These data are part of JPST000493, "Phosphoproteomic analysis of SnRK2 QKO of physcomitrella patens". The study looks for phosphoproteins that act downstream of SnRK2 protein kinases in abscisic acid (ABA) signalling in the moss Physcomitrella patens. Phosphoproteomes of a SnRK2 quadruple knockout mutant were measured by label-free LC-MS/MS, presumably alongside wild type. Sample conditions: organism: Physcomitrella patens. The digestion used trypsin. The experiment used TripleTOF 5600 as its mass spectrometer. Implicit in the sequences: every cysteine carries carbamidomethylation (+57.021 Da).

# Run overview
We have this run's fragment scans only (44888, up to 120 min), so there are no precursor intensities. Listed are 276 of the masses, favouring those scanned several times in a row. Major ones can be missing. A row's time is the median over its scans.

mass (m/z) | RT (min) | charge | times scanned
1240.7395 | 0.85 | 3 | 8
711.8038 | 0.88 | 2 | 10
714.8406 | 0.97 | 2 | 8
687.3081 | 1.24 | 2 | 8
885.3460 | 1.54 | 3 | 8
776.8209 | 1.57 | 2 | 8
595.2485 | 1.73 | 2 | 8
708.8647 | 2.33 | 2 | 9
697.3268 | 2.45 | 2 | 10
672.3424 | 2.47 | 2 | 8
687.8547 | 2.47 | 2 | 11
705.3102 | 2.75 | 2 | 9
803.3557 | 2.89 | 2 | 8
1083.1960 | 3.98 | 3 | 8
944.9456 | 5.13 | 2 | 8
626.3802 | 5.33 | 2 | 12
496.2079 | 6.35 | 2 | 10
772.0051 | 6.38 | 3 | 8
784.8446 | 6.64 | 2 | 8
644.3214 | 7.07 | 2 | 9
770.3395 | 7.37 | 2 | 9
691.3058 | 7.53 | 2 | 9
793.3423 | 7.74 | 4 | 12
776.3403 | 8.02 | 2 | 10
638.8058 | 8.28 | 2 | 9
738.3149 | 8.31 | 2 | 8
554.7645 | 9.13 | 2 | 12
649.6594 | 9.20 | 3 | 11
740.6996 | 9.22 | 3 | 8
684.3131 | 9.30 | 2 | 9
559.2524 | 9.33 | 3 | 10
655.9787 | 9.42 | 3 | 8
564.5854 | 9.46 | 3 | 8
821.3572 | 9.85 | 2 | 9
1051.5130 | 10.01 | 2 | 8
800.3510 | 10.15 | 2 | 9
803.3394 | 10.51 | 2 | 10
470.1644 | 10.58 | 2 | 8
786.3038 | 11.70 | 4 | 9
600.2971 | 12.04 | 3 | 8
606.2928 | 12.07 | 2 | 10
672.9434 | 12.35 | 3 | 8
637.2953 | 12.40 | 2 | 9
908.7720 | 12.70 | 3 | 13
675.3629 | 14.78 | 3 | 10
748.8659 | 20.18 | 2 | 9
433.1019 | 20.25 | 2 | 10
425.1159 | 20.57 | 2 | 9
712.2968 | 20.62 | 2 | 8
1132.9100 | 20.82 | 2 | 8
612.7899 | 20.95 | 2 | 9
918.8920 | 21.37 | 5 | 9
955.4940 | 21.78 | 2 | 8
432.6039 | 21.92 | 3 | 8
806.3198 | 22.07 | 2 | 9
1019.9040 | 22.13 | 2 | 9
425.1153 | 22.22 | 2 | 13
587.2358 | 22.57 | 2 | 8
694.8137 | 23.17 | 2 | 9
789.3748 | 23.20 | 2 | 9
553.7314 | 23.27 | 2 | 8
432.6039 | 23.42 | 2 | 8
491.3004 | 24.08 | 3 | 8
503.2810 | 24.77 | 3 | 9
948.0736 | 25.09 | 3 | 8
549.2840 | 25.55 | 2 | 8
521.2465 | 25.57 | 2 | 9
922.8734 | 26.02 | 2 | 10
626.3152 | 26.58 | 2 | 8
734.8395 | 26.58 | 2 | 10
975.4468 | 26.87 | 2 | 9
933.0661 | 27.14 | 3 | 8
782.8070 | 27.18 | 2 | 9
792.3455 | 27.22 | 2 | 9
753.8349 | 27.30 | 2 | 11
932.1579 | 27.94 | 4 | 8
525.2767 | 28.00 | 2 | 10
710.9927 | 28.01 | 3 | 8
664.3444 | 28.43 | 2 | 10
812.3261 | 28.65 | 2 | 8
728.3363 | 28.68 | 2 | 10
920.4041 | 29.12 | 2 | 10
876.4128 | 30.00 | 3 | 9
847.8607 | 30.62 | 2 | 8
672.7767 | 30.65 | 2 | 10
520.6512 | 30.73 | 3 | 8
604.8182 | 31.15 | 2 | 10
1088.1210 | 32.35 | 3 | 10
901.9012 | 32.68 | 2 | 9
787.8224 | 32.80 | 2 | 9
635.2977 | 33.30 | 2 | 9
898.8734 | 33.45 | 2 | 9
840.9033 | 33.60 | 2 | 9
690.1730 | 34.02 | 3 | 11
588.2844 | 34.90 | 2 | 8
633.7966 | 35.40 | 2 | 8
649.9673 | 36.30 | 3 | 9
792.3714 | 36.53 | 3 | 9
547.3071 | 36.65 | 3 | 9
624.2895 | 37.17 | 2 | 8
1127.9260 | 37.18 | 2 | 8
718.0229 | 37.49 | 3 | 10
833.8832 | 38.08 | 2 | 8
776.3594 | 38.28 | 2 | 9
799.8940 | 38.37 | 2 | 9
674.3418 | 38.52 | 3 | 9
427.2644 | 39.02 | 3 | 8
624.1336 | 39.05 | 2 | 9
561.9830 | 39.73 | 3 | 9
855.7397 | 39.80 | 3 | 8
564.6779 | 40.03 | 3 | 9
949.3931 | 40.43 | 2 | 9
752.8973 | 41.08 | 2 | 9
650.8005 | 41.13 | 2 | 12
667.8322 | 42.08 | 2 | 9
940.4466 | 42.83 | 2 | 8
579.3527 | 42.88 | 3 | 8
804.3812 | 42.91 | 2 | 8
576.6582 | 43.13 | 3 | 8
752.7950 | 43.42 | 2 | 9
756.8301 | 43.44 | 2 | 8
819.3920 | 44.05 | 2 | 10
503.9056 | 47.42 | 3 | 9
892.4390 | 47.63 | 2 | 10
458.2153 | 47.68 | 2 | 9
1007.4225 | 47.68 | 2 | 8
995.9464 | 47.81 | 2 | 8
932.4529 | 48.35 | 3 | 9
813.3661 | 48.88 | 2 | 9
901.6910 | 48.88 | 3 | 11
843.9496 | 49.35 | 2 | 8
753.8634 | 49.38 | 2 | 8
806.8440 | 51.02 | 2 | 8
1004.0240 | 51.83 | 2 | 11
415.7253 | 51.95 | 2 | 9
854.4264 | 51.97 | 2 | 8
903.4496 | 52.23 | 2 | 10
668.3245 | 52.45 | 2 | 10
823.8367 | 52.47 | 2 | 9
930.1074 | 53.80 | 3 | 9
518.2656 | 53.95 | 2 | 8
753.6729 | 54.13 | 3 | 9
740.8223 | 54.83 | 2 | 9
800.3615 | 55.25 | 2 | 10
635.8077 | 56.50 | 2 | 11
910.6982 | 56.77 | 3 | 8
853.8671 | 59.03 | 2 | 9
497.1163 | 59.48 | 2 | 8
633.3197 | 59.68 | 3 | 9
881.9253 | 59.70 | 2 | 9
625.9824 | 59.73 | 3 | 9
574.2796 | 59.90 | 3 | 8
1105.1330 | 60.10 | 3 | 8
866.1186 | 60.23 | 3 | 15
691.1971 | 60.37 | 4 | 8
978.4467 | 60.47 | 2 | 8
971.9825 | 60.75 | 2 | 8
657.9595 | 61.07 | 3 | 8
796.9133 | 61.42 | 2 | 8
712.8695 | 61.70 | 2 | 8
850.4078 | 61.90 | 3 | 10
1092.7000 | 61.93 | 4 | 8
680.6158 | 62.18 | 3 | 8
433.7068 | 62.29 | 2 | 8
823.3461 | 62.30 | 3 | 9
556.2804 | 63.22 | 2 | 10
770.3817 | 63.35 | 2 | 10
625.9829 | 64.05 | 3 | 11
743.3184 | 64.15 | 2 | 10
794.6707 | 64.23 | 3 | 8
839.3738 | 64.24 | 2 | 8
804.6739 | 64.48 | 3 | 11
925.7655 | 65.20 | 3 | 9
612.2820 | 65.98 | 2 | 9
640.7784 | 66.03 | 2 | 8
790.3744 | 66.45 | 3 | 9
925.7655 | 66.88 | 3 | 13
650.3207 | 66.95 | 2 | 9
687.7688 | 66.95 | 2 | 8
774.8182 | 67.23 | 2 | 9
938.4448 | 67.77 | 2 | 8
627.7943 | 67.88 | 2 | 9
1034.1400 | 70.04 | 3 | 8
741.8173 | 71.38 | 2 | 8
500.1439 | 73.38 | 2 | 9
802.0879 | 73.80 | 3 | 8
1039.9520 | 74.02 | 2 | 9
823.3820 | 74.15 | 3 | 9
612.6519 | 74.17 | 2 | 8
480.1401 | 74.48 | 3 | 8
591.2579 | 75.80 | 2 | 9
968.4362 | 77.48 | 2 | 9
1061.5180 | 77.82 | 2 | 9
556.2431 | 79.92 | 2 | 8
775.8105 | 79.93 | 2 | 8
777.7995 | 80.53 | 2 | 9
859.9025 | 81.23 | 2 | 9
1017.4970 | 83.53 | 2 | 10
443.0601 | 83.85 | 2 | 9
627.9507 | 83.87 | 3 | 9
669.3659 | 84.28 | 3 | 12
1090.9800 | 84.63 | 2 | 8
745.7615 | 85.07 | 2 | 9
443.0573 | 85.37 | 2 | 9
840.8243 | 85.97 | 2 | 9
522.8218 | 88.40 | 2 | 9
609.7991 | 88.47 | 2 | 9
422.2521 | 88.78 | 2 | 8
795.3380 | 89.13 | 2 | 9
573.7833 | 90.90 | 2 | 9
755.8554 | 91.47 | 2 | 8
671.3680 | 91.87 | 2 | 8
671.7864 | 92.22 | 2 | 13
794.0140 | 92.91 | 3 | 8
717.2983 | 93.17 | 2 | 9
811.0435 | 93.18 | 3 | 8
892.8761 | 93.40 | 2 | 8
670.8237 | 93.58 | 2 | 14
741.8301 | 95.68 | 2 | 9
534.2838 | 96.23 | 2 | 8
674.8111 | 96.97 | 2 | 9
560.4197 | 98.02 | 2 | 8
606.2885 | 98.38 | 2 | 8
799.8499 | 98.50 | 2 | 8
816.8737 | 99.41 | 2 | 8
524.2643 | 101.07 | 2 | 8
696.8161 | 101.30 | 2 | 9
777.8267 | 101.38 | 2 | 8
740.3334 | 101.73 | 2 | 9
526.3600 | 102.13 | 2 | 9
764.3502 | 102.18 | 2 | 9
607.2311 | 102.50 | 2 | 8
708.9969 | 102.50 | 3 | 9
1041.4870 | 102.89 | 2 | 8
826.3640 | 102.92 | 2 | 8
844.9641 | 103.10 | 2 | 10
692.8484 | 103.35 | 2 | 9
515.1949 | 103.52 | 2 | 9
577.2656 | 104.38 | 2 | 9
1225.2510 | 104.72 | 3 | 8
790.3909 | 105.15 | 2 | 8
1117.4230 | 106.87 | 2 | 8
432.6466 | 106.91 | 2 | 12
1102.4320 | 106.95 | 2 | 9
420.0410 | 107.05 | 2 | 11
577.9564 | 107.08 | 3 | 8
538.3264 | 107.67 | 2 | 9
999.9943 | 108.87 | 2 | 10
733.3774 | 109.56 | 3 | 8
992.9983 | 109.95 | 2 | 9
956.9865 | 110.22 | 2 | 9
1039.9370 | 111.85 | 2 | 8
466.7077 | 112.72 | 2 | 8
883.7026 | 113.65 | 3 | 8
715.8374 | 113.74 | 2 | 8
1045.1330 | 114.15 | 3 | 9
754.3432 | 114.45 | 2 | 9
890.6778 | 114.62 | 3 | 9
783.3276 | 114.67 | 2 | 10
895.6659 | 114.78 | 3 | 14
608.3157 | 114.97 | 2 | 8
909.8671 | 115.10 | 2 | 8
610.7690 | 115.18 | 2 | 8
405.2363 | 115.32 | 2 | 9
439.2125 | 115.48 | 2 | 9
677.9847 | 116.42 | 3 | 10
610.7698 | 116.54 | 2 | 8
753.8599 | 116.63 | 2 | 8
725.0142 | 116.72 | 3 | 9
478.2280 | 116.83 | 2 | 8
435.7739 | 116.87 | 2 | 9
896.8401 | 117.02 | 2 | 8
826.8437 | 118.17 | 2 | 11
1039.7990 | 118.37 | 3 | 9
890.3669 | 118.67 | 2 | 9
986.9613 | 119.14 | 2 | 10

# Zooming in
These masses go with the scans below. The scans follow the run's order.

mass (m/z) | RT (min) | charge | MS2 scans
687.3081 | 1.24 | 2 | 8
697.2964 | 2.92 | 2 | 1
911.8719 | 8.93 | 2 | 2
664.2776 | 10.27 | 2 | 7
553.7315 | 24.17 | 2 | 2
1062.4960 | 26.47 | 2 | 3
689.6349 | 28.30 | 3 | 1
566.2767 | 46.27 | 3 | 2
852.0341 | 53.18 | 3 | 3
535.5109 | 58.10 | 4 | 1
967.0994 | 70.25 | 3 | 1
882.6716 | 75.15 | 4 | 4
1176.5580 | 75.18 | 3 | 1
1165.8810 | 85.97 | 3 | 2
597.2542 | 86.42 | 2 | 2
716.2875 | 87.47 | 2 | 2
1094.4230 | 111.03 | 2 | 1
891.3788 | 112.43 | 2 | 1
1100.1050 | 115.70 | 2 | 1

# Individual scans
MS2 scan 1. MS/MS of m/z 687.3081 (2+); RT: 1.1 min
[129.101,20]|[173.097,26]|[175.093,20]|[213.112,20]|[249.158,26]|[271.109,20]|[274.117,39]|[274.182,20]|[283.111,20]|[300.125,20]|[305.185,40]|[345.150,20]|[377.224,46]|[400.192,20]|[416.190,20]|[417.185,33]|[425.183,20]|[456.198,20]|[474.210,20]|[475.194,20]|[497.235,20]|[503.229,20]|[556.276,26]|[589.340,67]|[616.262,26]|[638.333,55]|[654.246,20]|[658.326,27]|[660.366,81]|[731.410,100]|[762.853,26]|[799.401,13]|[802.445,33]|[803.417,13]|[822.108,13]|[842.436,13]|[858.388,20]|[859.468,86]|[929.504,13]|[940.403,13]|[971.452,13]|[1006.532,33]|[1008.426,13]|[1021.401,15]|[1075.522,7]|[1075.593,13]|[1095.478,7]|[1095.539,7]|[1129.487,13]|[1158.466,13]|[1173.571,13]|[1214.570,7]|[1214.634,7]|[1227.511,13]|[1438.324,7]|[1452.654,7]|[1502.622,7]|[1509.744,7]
First choice: AES[+79.9663]FGAAGGQLSAK
Match confidence: confident
Fragment assignments:
305.19: y3
417.19: b4-H3PO4
474.21: b5-H3PO4
638.33: parent-H3PO4 2+
660.37: y7
731.41: y8
802.45: y9
842.44: y10-NH3
858.39: b10-H3PO4
859.47: y10
971.45: b11-H3PO4
1006.53: y11
1227.51: b13

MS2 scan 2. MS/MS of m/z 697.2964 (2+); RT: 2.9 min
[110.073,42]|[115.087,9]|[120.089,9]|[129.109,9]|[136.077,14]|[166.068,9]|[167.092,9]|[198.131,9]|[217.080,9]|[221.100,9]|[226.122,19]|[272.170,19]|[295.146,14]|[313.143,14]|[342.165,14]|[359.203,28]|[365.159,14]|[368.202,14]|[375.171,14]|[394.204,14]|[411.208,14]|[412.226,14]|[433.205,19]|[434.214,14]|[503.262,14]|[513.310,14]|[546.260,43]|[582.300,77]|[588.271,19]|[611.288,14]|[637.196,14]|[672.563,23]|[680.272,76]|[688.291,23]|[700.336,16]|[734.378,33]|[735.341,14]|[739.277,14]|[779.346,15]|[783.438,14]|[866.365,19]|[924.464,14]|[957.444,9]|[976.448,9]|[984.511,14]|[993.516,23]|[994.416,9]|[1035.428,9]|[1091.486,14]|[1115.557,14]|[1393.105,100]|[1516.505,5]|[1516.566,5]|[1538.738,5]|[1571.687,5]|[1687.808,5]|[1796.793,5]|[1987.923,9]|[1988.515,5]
First choice: [+42.0106]-MEPAGSVPGS[+79.9663]PSR
Match confidence: confident
Fragment assignments:
359.20: y3
582.30: y6-H3PO4
680.27: y6
688.29: parent-H2O 2+
779.35: y7
866.37: y8
993.52: y11-H3PO4
994.42: y10
1091.49: y11

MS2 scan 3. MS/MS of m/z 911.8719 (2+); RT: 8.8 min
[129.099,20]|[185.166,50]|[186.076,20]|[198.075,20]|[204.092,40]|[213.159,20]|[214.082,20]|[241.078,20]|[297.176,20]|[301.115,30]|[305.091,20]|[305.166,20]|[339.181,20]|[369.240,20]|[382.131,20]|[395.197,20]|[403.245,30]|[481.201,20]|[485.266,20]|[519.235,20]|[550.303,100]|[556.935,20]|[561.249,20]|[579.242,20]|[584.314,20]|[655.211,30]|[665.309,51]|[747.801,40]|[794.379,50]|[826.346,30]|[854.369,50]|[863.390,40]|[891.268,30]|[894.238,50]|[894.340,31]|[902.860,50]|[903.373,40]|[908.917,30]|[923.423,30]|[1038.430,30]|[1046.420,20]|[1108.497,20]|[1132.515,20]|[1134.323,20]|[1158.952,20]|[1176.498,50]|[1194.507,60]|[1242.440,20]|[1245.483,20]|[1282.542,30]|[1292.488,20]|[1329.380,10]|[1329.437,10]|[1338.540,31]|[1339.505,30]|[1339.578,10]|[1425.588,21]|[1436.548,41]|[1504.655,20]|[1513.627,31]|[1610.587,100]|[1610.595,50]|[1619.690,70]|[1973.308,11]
First choice: IVSSGSSS[+79.9663]DEEDFVER
Match confidence: leaning
Also possible: IVSSGSS[+79.9663]SDEEDFVER - doubtful
Fragment assignments for the first candidate:
185.17: a2
213.16: b2
550.30: y4
794.38: y6
902.86: parent-H2O 2+
903.37: parent-NH3 2+
923.42: y7
1038.43: y8
1194.51: y10-H3PO4
1292.49: y10
1338.54: y12-H3PO4
1425.59: y13-H3PO4
1436.55: y12
1610.59: y14

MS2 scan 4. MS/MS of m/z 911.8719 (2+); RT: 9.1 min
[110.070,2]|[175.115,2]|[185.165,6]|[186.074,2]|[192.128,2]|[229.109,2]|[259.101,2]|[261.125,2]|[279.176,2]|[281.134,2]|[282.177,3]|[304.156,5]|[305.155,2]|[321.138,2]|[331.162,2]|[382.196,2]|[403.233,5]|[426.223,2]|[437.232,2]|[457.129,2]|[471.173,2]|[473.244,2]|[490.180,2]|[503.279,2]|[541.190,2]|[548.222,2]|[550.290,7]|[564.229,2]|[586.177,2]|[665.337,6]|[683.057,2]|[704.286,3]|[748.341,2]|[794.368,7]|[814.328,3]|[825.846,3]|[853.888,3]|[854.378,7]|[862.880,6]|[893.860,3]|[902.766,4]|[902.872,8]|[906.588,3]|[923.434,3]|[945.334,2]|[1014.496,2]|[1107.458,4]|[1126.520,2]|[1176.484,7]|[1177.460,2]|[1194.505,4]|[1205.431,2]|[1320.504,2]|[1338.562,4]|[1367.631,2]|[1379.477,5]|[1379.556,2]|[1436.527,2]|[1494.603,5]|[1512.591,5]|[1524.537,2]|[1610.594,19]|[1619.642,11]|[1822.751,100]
First choice: IVSSGSSS[+79.9663]DEEDFVER
Match confidence: fairly confident
Fragment assignments:
185.17: a2
282.18: b3-H2O
304.16: y2
331.16: internal VSSG
403.23: y3
550.29: y4
665.34: y5
794.37: y6
862.88: parent-H3PO4 2+
902.87: parent-H2O 2+
1107.46: y9-H3PO4
1194.51: y10-H3PO4
1205.43: y9
1338.56: y12-H3PO4
1379.48: y11
1436.53: y12
1512.59: y14-H3PO4
1610.59: y14

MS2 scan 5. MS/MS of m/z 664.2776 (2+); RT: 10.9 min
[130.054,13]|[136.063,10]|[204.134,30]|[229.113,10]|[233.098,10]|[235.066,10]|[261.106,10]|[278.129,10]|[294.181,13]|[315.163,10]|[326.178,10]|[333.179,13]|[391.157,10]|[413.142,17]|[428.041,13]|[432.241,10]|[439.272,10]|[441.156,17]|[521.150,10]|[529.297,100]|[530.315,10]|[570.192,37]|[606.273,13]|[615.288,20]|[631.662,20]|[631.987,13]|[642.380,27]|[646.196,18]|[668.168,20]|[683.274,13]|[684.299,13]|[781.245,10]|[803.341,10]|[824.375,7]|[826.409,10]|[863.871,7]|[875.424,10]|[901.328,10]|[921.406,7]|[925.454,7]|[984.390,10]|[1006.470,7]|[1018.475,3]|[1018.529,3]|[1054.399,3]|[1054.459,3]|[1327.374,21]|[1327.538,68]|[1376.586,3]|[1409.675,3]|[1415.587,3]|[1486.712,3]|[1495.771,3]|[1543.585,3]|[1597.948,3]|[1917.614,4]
First choice: EMS[+79.9663]EELPVEGK
Match confidence: confident
Fragment assignments:
204.13: y2
233.10: a2
315.16: y3-H2O
333.18: y3
432.24: y4
529.30: y5
615.29: parent-H3PO4 2+
642.38: y6
668.17: b5-H2O
781.25: b6-H2O

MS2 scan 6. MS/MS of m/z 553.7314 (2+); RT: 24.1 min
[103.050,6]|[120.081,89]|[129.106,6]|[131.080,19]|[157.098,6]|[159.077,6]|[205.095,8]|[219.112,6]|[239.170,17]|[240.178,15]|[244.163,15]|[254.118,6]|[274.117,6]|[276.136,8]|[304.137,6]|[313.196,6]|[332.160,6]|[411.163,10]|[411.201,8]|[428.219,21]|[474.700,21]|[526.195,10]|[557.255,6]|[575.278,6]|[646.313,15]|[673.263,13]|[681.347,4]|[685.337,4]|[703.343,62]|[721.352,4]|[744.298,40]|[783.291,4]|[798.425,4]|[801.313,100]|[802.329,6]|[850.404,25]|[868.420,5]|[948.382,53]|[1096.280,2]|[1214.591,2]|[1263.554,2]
First choice: SAFGAFDS[+79.9663]PK
Match confidence: confident
Fragment assignments:
120.08: imm(F)
131.08: a2
159.08: b2
219.11: internal AF
244.16: y2
276.14: internal AFG
411.16: y3
428.22: y4-H3PO4
474.70: y8 2+
526.20: y4
575.28: y5-H3PO4
646.31: y6-H3PO4
673.26: y5
703.34: y7-H3PO4
744.30: y6
801.31: y7
850.40: y8-H3PO4
948.38: y8

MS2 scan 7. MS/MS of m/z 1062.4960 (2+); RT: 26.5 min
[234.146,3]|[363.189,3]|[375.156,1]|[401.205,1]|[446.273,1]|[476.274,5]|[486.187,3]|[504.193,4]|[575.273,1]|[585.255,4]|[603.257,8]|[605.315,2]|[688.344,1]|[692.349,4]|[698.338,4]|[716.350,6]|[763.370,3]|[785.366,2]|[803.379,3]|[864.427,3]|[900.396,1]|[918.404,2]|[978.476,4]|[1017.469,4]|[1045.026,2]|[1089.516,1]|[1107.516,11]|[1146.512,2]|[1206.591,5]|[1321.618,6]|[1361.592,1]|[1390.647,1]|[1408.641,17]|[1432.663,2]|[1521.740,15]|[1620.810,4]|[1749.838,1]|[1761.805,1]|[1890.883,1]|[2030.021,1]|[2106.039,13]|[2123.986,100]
First choice: SDATEVLSDVENTASELESK
Match confidence: confident
Fragment assignments:
234.15: y2
363.19: y3
375.16: b4
401.21: internal ATEV
476.27: y4
486.19: b5-H2O
504.19: b5
585.26: b6-H2O
603.26: b6
605.32: y5
692.35: y6
698.34: b7-H2O
716.35: b7
763.37: y7
785.37: b8-H2O
803.38: b8
864.43: y8
900.40: b9-H2O
918.40: b9
978.48: y9
1017.47: b10
1089.52: y10-H2O
1107.52: y10
1146.51: b11
1206.59: y11
1321.62: y12
1361.59: b13
1390.65: y13-H2O
1408.64: y13
1432.66: b14
1521.74: y14
1620.81: y15
1749.84: y16
1761.81: b17
1890.88: b18
2123.99: parent

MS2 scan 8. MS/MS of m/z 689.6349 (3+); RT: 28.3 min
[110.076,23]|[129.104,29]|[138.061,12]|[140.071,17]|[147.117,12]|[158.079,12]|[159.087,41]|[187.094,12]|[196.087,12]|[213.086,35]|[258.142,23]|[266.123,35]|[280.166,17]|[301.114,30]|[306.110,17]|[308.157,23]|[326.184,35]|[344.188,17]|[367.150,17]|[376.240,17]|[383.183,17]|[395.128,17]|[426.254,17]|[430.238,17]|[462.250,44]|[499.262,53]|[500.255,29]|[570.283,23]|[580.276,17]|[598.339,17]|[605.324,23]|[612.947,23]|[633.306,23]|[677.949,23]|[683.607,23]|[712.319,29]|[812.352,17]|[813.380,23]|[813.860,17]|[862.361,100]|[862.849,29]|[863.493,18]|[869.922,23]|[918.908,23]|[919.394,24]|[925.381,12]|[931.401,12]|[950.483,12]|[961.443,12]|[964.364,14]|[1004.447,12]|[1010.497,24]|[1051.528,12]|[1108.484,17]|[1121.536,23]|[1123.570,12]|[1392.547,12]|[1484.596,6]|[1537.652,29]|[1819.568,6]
First choice: ETLGENWEM[+15.9949]VS[+79.9663]PVHQSK
Match confidence: confident
Fragment assignments:
129.10: y1-H2O
213.09: b2-H2O
301.11: internal GEN
344.19: b3
462.25: internal PVHQ
499.26: y4
570.28: y10-H3PO4 2+
598.34: y5
712.32: y11 2+
812.35: b7-H2O
813.38: y14-H3PO4 2+
862.36: y14 2+
869.92: y15-H3PO4 2+
918.91: y15 2+
961.44: y8
1010.50: y9-H3PO4
1108.48: y9
1537.65: y12

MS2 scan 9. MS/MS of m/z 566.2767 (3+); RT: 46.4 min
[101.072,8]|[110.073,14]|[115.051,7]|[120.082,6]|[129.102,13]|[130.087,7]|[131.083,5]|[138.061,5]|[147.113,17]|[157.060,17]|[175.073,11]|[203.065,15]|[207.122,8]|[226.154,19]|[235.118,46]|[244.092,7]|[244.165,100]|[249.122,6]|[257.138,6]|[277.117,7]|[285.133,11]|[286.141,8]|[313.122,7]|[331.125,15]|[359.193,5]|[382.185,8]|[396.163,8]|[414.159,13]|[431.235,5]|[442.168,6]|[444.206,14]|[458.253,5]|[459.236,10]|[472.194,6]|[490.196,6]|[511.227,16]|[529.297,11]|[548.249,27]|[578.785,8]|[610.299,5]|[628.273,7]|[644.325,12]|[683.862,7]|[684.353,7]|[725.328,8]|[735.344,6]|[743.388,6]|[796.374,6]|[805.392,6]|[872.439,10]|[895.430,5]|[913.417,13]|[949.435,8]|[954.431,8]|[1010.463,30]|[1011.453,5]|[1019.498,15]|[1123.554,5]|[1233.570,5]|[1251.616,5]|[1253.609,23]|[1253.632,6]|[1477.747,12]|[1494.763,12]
First choice: SDQLPHFEVDAVDPK
Match confidence: confident
Fragment assignments:
101.07: imm(Q)
110.07: imm(H)
120.08: imm(F)
129.10: y1-H2O
130.09: y1-NH3
147.11: y1
175.07: a2
203.07: b2
207.12: internal PH-CO
226.15: y2-H2O
235.12: internal PH
244.09: internal DQ
244.17: y2
249.12: internal FE-CO
257.14: internal HF-CO
277.12: internal FE
285.13: internal HF
286.14: internal VDA
331.13: b3
359.19: y3
382.19: internal PHF
444.21: b4
458.25: y4
511.23: internal PHFE
529.30: y5
578.79: y10 2+
610.30: internal PHFEV
644.33: y6
683.86: y12 2+
725.33: internal PHFEVD
743.39: y7
805.39: y14 2+
872.44: y8
954.43: b8
1019.50: y9
1253.61: y11
1477.75: y13-NH3
1494.76: y13

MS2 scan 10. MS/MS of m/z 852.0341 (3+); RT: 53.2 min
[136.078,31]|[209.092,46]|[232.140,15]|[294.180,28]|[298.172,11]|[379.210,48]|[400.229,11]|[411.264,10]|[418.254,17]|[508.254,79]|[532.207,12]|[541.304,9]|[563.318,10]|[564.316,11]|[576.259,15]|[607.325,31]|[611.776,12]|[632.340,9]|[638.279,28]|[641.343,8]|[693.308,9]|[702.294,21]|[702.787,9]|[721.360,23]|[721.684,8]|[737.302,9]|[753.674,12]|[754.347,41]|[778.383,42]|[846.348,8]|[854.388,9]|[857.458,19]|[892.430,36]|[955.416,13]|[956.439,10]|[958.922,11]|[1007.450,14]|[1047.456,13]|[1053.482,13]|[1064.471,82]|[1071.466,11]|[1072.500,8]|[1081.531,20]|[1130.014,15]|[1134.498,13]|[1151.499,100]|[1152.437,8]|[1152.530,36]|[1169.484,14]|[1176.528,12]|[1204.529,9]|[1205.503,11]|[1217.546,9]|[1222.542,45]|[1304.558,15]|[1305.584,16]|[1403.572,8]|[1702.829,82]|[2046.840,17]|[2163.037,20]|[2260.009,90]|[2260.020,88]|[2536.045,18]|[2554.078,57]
First choice: T[+79.9663]LTLETNNDSYASGDNGNVEFGR
Match confidence: tentative
Also possible: TLT[+79.9663]LETNNDSYASGDNGNVEFGR - tentative
Fragment assignments for the first candidate:
136.08: imm(Y)
232.14: y2
298.17: b3-H3PO4
379.21: y3
411.26: b4-H3PO4
508.25: y4
576.26: y11 2+
607.33: y5
611.78: y12 2+
638.28: b5
641.34: b6-H3PO4
693.31: y13 2+
721.36: y6
778.38: y7
846.35: parent-NH3 3+
892.43: y8
958.92: y18 2+
1007.45: y9
1047.46: y10-NH3
1064.47: y10
1071.47: y20-NH3 2+
1134.50: y11-NH3
1151.50: y11
1152.44: b10-NH3
1169.48: b10
1204.53: y12-H2O
1205.50: y12-NH3
1222.54: y12
1305.58: b12-H3PO4
1403.57: b12
2046.84: b19
2260.01: y21
2554.08: parent

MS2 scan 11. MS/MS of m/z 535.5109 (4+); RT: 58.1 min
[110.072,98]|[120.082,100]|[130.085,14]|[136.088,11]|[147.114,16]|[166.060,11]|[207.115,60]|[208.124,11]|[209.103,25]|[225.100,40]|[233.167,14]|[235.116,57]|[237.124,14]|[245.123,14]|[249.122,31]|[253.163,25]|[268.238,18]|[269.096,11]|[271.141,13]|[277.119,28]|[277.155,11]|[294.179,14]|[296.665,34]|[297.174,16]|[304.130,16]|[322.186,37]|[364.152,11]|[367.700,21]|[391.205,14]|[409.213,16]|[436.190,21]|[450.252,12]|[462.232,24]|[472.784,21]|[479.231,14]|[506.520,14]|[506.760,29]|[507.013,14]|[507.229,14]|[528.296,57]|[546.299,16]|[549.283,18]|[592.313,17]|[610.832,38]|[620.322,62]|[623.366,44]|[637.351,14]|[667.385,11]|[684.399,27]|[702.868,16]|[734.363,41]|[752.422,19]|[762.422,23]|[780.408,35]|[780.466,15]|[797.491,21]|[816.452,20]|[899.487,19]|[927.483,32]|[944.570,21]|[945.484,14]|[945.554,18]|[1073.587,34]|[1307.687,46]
First choice: LAHSAS[+79.9663]ANSFEFLRPHFK
Match confidence: leaning
Also possible: LAHS[+79.9663]ASANSFEFLRPHFK - doubtful
Fragment assignments for the first candidate:
110.07: imm(H)
120.08: imm(F)
130.09: y1-NH3
147.11: y1
209.10: internal AH
225.10: internal HS
249.12: internal FE-CO
277.12: internal FE
277.16: y2-NH3
294.18: y2
322.19: b3
364.15: internal SFE
391.21: b4-H2O
409.21: b4
472.78: y7 2+
528.30: y4
546.30: internal EFLR
549.28: b6-H3PO4
610.83: y9 2+
620.32: b7-H3PO4
684.40: y5
702.87: y11-NH3 2+
734.36: b8-H3PO4
780.47: y6-NH3
797.49: y6
1073.59: y8
1307.69: y10

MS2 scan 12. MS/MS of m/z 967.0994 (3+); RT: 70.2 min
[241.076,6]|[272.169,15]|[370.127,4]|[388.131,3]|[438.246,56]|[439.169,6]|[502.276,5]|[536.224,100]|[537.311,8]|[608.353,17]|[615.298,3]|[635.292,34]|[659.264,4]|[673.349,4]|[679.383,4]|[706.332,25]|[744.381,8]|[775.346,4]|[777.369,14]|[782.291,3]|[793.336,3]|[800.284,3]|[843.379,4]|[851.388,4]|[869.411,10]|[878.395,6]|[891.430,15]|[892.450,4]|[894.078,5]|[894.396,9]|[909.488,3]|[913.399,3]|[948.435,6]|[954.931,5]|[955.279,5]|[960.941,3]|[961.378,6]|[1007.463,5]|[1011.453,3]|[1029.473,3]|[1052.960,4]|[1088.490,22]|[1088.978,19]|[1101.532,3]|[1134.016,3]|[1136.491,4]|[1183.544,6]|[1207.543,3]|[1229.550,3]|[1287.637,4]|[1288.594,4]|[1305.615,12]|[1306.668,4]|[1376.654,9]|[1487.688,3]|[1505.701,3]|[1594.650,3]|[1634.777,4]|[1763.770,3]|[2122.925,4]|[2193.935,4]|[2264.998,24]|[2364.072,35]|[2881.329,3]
First choice: YLPGAGNAFGGNSVAEEEEETAAVPS[+79.9663]PR
Match confidence: confident
Fragment assignments:
272.17: y2
438.25: y4-H3PO4
439.17: y3
502.28: b5
536.22: y4
537.31: y5-H3PO4
608.35: y6-H3PO4
635.29: y5
679.38: y7-H3PO4
706.33: y6
744.38: b8
777.37: y7
891.43: b9
909.49: y9-H3PO4
1007.46: y9
1029.47: y20-H3PO4 2+
1101.53: b12-H2O
1136.49: y10
1288.59: b14-NH3
1305.62: b14
1376.65: b15
1487.69: b16-H2O
1505.70: b16
1594.65: y14
1634.78: b17
1763.77: b18
2122.93: b21
2193.94: b22
2265.00: b23
2364.07: b24

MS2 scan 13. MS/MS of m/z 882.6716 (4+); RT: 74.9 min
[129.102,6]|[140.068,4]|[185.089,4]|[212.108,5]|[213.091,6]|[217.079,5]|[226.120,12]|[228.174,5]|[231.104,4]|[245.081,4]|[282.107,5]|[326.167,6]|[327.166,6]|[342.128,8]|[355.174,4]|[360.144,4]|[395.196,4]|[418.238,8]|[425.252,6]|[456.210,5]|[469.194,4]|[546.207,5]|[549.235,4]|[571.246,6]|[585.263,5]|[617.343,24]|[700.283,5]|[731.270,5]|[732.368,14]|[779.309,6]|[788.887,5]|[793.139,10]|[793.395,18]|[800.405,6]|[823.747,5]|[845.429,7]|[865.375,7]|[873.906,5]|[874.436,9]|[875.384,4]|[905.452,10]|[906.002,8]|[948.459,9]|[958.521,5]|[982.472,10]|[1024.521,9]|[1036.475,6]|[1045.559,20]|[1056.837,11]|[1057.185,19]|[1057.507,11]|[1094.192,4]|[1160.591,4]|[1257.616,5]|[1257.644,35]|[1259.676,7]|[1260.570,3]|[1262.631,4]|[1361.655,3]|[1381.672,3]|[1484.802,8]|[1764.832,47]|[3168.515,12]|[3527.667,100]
First choice: ETEPQTEDEAPRAPS[+79.9663]PIDVKPDSLLDGNSLAR
Match confidence: tentative
Also possible: ETEPQT[+79.9663]EDEAPRAPSPIDVKPDSLLDGNSLAR - tentative; ET[+79.9663]EPQTEDEAPRAPSPIDVKPDSLLDGNSLAR - doubtful
Fragment assignments for the first candidate:
213.09: b2-H2O
327.17: internal PQT
342.13: b3-H2O
360.14: b3
456.21: internal TEPQ
585.26: b5
617.34: y6
732.37: y7
800.41: y15 2+
823.75: y23 3+
958.52: y9
1045.56: y10
1056.84: y29 3+
1160.59: y11
1257.64: y12
1484.80: y14
3168.52: y29
3527.67: parent

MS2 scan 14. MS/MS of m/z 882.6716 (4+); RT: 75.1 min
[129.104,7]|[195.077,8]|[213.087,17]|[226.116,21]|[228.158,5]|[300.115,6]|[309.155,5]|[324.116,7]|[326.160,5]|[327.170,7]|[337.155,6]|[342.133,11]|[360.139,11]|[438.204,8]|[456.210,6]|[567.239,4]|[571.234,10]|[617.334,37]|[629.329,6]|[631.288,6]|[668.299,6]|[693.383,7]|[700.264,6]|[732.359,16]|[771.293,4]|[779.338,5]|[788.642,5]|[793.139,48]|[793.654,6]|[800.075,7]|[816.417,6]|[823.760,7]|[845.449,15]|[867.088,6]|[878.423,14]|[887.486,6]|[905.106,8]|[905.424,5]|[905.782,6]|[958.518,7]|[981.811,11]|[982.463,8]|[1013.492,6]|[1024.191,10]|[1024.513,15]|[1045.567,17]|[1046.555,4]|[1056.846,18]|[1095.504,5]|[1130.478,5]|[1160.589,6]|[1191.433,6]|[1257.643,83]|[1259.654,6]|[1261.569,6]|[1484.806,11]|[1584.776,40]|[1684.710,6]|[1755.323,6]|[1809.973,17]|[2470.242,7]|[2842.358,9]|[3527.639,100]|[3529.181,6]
First choice: ETEPQTEDEAPRAPS[+79.9663]PIDVKPDSLLDGNSLAR
Match confidence: leaning
Also possible: ETEPQT[+79.9663]EDEAPRAPSPIDVKPDSLLDGNSLAR - doubtful
Fragment assignments for the first candidate:
213.09: b2-H2O
342.13: b3-H2O
360.14: b3
456.21: internal TEPQ
567.24: b5-H2O
571.23: internal PQTED
617.33: y6
629.33: y12 2+
668.30: b6-H2O
693.38: y13 2+
732.36: y7
800.08: y22 3+
823.76: y23 3+
845.45: y8
878.42: parent-NH3 4+
905.11: y25 3+
958.52: y9
981.81: y27 3+
1024.51: y28 3+
1045.57: y10
1056.85: y29 3+
1160.59: y11
1257.64: y12
1484.81: y14
1584.78: y29 2+
1809.97: y17
2842.36: y26
3527.64: parent

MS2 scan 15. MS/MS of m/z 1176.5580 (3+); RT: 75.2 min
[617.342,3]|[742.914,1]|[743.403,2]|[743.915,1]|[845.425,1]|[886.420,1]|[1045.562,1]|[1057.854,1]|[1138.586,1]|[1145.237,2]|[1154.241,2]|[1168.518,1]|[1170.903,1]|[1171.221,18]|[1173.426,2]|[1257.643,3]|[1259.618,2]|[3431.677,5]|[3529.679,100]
First choice: ETEPQTEDEAPRAPS[+79.9663]PIDVKPDSLLDGNSLAR
Match confidence: tentative
Also possible: ET[+79.9663]EPQTEDEAPRAPSPIDVKPDSLLDGNSLAR - doubtful; ETEPQT[+79.9663]EDEAPRAPSPIDVKPDSLLDGNSLAR - doubtful
Fragment assignments for the first candidate:
617.34: y6
742.91: y14 2+
1045.56: y10
1170.90: parent-NH3 3+
1257.64: y12

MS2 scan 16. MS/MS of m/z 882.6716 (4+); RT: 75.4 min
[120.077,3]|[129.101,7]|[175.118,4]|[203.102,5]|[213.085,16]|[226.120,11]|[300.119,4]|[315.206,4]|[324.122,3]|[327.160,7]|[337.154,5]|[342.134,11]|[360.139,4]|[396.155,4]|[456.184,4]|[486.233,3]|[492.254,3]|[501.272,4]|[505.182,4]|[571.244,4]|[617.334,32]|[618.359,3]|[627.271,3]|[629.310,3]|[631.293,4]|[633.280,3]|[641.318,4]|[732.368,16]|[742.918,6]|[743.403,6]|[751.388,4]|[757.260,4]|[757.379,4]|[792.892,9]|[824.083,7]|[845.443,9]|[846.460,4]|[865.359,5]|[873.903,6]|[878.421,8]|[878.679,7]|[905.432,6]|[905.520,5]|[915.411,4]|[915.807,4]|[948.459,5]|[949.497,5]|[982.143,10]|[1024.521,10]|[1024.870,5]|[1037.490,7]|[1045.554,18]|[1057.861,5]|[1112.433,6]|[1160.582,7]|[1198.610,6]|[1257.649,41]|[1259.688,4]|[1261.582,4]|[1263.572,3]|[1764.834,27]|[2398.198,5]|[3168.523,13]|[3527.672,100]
First choice: ETEPQTEDEAPRAPS[+79.9663]PIDVKPDSLLDGNSLAR
Match confidence: leaning
Also possible: ETEPQT[+79.9663]EDEAPRAPSPIDVKPDSLLDGNSLAR - doubtful
Fragment assignments for the first candidate:
175.12: y1
203.10: a2
213.09: b2-H2O
300.12: internal PDS
342.13: b3-H2O
360.14: b3
617.33: y6
732.37: y7
742.92: y14 2+
845.44: y8
878.42: parent-NH3 4+
878.68: parent-NH3 4+ M+1
1045.55: y10
1112.43: b10-H2O
1160.58: y11
1257.65: y12
2398.20: y22
3168.52: y29

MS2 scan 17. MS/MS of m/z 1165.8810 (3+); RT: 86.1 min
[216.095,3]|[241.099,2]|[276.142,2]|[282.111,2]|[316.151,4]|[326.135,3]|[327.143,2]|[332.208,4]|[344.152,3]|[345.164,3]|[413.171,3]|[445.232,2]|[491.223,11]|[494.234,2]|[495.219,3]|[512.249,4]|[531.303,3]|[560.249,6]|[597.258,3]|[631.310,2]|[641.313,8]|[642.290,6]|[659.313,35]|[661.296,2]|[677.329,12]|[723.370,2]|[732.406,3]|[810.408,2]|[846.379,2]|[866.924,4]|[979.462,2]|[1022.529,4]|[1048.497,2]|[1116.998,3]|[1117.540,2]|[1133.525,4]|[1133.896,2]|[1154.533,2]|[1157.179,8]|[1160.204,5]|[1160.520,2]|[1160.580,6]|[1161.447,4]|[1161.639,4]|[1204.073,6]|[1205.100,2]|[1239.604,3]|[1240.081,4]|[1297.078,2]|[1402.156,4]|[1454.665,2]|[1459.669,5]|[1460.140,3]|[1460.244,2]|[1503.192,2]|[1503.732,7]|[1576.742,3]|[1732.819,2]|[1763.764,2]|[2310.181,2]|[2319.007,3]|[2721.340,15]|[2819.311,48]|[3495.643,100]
First choice: NTQFSVPEDAPVS[+79.9663]PTLNSSNGLLGEESDLNRK
Match confidence: fairly confident
Fragment assignments:
216.10: b2
316.15: internal SDL
344.15: b3
491.22: b4
560.25: b5-H2O
659.31: b6-H2O
677.33: b6
732.41: y6
866.92: y16 2+
1022.53: y19 2+
1160.20: parent-NH3 3+
1160.58: y10
1204.07: y22 2+
1239.60: y23 2+
1459.67: y27 2+
1503.19: y28 2+
1576.74: y29 2+
1732.82: y16
1763.76: b16
2319.01: b22-NH3
2721.34: y26-H3PO4
2819.31: y26

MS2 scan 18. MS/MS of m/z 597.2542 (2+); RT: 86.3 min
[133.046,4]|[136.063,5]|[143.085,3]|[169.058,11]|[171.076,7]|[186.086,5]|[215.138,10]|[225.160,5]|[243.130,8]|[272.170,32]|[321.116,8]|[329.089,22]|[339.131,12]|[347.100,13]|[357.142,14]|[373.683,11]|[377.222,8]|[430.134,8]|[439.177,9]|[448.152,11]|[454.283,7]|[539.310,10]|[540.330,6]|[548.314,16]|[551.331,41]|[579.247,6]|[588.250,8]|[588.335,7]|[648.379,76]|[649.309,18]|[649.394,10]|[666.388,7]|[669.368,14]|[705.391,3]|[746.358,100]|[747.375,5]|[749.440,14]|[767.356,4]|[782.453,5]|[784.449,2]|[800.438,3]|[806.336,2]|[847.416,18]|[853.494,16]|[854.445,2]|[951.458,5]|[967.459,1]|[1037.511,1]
First choice: EGCTPPLS[+79.9663]PR
Match confidence: confident
Fragment assignments:
169.06: b2-H2O
272.17: y2
329.09: b3-H2O
347.10: b3
373.68: y6 2+
430.13: b4-H2O
439.18: y3
448.15: b4
454.28: y4-H3PO4
551.33: y5-H3PO4
588.25: parent-H2O 2+
648.38: y6-H3PO4
649.31: y5
746.36: y6
749.44: y7-H3PO4
847.42: y7

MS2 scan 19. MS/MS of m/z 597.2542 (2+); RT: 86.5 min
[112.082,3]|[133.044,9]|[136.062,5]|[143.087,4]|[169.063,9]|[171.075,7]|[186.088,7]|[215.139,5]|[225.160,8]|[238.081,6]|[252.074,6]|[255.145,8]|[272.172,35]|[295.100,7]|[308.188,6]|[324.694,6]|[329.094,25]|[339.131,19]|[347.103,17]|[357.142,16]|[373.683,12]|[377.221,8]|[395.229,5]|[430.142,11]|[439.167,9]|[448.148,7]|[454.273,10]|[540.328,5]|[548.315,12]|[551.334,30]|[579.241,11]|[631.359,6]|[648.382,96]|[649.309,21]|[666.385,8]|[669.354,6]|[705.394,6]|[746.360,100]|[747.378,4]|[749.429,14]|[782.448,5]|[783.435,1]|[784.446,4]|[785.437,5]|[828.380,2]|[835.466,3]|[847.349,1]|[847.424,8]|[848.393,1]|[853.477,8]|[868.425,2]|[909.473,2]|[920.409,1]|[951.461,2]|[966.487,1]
Same precursor as scan 18 and at about the same time. Recurring here: that scan's b3, b4, y2, y3, y5, y6 and y6 2+.
First choice: EGCTPPLS[+79.9663]PR
Match confidence: confident
Fragment assignments:
133.04: imm(C(cam))
169.06: b2-H2O
255.15: y2-NH3
272.17: y2
324.69: y6-H3PO4 2+
329.09: b3-H2O
347.10: b3
373.68: y6 2+
430.14: b4-H2O
439.17: y3
448.15: b4
454.27: y4-H3PO4
551.33: y5-H3PO4
648.38: y6-H3PO4
649.31: y5
746.36: y6
749.43: y7-H3PO4
909.47: y8-H3PO4
966.49: y9-H3PO4

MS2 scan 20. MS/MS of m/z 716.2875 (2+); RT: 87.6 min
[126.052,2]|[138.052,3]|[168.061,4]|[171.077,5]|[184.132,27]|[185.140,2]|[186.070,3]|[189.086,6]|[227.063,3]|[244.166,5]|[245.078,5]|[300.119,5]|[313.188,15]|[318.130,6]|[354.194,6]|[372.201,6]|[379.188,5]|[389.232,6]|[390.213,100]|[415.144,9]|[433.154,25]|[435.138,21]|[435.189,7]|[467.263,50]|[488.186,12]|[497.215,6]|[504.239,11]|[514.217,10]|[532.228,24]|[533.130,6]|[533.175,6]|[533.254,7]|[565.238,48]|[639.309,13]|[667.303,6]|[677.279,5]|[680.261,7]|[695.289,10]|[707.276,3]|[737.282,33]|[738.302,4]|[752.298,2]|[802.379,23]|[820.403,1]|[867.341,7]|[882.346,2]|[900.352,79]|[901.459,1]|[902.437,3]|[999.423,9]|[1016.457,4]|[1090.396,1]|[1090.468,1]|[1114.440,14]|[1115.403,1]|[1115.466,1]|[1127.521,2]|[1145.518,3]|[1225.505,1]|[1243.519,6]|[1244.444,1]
First choice: STEDVYGDPGS[+79.9663]PK
Match confidence: confident
Fragment assignments:
171.08: b2-H2O
189.09: b2
244.17: y2
245.08: internal ED
300.12: b3-H2O
313.19: y3-H3PO4
318.13: b3
415.14: b4-H2O
433.15: b4
435.19: internal DVYG
467.26: y5-H3PO4
514.22: b5-H2O
532.23: b5
565.24: y5
639.31: y7-H3PO4
667.30: parent-H3PO4 2+
677.28: b6-H2O
680.26: y6
695.29: b6
707.28: parent-H2O 2+
737.28: y7
752.30: b7
802.38: y8-H3PO4
867.34: b8
882.35: y8-H2O
900.35: y8
901.46: y9-H3PO4
999.42: y9
1016.46: y10-H3PO4
1114.44: y10
1145.52: y11-H3PO4

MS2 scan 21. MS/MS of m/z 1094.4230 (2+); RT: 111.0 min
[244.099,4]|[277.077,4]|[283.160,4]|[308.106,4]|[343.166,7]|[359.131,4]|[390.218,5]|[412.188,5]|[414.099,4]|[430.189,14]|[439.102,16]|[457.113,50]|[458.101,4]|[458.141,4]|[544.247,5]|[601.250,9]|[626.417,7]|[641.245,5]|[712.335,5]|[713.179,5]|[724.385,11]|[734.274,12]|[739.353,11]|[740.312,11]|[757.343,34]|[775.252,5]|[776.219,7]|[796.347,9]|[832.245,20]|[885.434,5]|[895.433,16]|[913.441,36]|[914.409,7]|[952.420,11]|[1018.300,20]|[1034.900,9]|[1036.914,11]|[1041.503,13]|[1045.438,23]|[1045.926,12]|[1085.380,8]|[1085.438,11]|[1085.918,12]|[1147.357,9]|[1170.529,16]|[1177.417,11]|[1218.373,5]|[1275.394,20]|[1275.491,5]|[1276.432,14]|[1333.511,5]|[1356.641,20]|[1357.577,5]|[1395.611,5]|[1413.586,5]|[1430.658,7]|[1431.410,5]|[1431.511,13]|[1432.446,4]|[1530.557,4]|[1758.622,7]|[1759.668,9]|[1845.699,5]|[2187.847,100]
First choice: QDVSGGGGVGVGAEGEGPSDM[+15.9949]ET[+79.9663]
Match confidence: fairly confident
Fragment assignments:
343.17: b3
412.19: b4-H2O
430.19: b4
458.10: y3-H2O
601.25: b7
641.25: b8-NH3
734.27: y7-H3PO4
740.31: b9-NH3
757.34: b9
796.35: b10-H2O
832.25: y7
885.43: a11
895.43: b11-H2O
913.44: b11
1018.30: y9
1041.50: b13
1045.44: parent-H3PO4 2+
1085.44: parent-H2O 2+
1085.92: parent-NH3 2+
1147.36: y10
1170.53: b14
1177.42: y12-H3PO4
1218.37: y11
1275.39: y12
1333.51: y14-H3PO4
1395.61: b17-H2O
1431.51: y14
1530.56: y15
1758.62: y19
1845.70: y20

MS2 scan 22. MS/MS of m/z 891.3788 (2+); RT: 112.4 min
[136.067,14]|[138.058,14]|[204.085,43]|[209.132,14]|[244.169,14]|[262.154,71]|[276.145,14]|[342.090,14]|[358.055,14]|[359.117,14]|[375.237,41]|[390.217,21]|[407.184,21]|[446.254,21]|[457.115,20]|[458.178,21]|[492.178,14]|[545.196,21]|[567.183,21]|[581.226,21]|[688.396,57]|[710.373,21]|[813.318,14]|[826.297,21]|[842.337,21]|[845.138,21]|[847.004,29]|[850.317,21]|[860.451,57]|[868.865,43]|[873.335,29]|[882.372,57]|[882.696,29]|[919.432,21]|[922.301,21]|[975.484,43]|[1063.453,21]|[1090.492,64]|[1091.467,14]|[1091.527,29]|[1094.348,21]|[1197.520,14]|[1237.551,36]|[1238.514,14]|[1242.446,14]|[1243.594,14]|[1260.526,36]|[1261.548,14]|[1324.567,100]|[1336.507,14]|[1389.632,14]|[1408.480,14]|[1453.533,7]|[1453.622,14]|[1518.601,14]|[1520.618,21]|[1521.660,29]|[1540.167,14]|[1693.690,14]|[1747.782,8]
First choice: VDNESM[+15.9949]DDGDELAISR
Match confidence: confident
Fragment assignments:
262.15: y2
375.24: y3
688.40: y6
860.45: y8
882.37: parent-H2O 2+
922.30: b8
975.48: y9
1090.49: y10
1094.35: b10
1237.55: y11
1324.57: y12
1336.51: b12
1453.62: y13
1520.62: b14

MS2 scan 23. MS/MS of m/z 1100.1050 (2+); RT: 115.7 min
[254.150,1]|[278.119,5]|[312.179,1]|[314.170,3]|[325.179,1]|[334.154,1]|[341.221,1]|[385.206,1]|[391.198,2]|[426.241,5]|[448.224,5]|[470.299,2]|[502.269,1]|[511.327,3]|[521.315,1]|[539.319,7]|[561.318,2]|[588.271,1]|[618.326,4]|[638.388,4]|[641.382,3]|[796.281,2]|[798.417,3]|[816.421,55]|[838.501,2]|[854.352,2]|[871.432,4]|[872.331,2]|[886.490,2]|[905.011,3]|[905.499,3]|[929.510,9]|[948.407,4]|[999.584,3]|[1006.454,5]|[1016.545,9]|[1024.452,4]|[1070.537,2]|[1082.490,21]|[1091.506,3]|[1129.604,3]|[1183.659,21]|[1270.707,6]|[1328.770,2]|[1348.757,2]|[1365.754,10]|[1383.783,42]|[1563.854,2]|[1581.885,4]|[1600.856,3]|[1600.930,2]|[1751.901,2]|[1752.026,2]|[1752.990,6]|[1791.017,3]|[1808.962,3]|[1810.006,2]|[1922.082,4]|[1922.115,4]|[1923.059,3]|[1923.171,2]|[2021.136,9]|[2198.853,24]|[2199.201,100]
First choice: VDVALTGSQKALSLPTGLGIVC
Match confidence: confident
Fragment assignments:
278.12: y2
314.17: b3
385.21: b4
391.20: y3
448.22: y4
539.32: internal PTGLGI
618.33: y6
798.42: y8-H2O
816.42: y8
905.01: b19 2+
929.51: y9
1016.55: y10
1183.66: b12
1270.71: b13
1328.77: y13
1365.75: b14-H2O
1383.78: b14
1563.85: b16-H2O
1581.89: b16
1600.86: y16
1791.02: b19-H2O
1922.08: b20
2021.14: b21
2199.20: parent

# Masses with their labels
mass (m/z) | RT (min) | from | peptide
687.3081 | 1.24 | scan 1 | AES[+79.9663]FGAAGGQLSAK
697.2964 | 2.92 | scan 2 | [+42.0106]-MEPAGSVPGS[+79.9663]PSR
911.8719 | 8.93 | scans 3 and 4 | IVSSGSSS[+79.9663]DEEDFVER
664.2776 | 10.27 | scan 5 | EMS[+79.9663]EELPVEGK
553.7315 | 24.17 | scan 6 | SAFGAFDS[+79.9663]PK
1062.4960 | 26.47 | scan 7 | SDATEVLSDVENTASELESK
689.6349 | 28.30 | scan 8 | ETLGENWEM[+15.9949]VS[+79.9663]PVHQSK
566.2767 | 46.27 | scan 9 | SDQLPHFEVDAVDPK
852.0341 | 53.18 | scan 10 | T[+79.9663]LTLETNNDSYASGDNGNVEFGR (site uncertain)
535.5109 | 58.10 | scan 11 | LAHSAS[+79.9663]ANSFEFLRPHFK (site uncertain)
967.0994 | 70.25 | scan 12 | YLPGAGNAFGGNSVAEEEEETAAVPS[+79.9663]PR
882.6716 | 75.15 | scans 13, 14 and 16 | ETEPQTEDEAPRAPS[+79.9663]PIDVKPDSLLDGNSLAR (site uncertain)
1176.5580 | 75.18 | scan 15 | ETEPQTEDEAPRAPS[+79.9663]PIDVKPDSLLDGNSLAR (only a guess)
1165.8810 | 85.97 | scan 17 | NTQFSVPEDAPVS[+79.9663]PTLNSSNGLLGEESDLNRK
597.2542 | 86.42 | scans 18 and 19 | EGCTPPLS[+79.9663]PR
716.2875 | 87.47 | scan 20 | STEDVYGDPGS[+79.9663]PK
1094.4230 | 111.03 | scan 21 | QDVSGGGGVGVGAEGEGPSDM[+15.9949]ET[+79.9663]
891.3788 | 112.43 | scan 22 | VDNESM[+15.9949]DDGDELAISR
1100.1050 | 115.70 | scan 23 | VDVALTGSQKALSLPTGLGIVC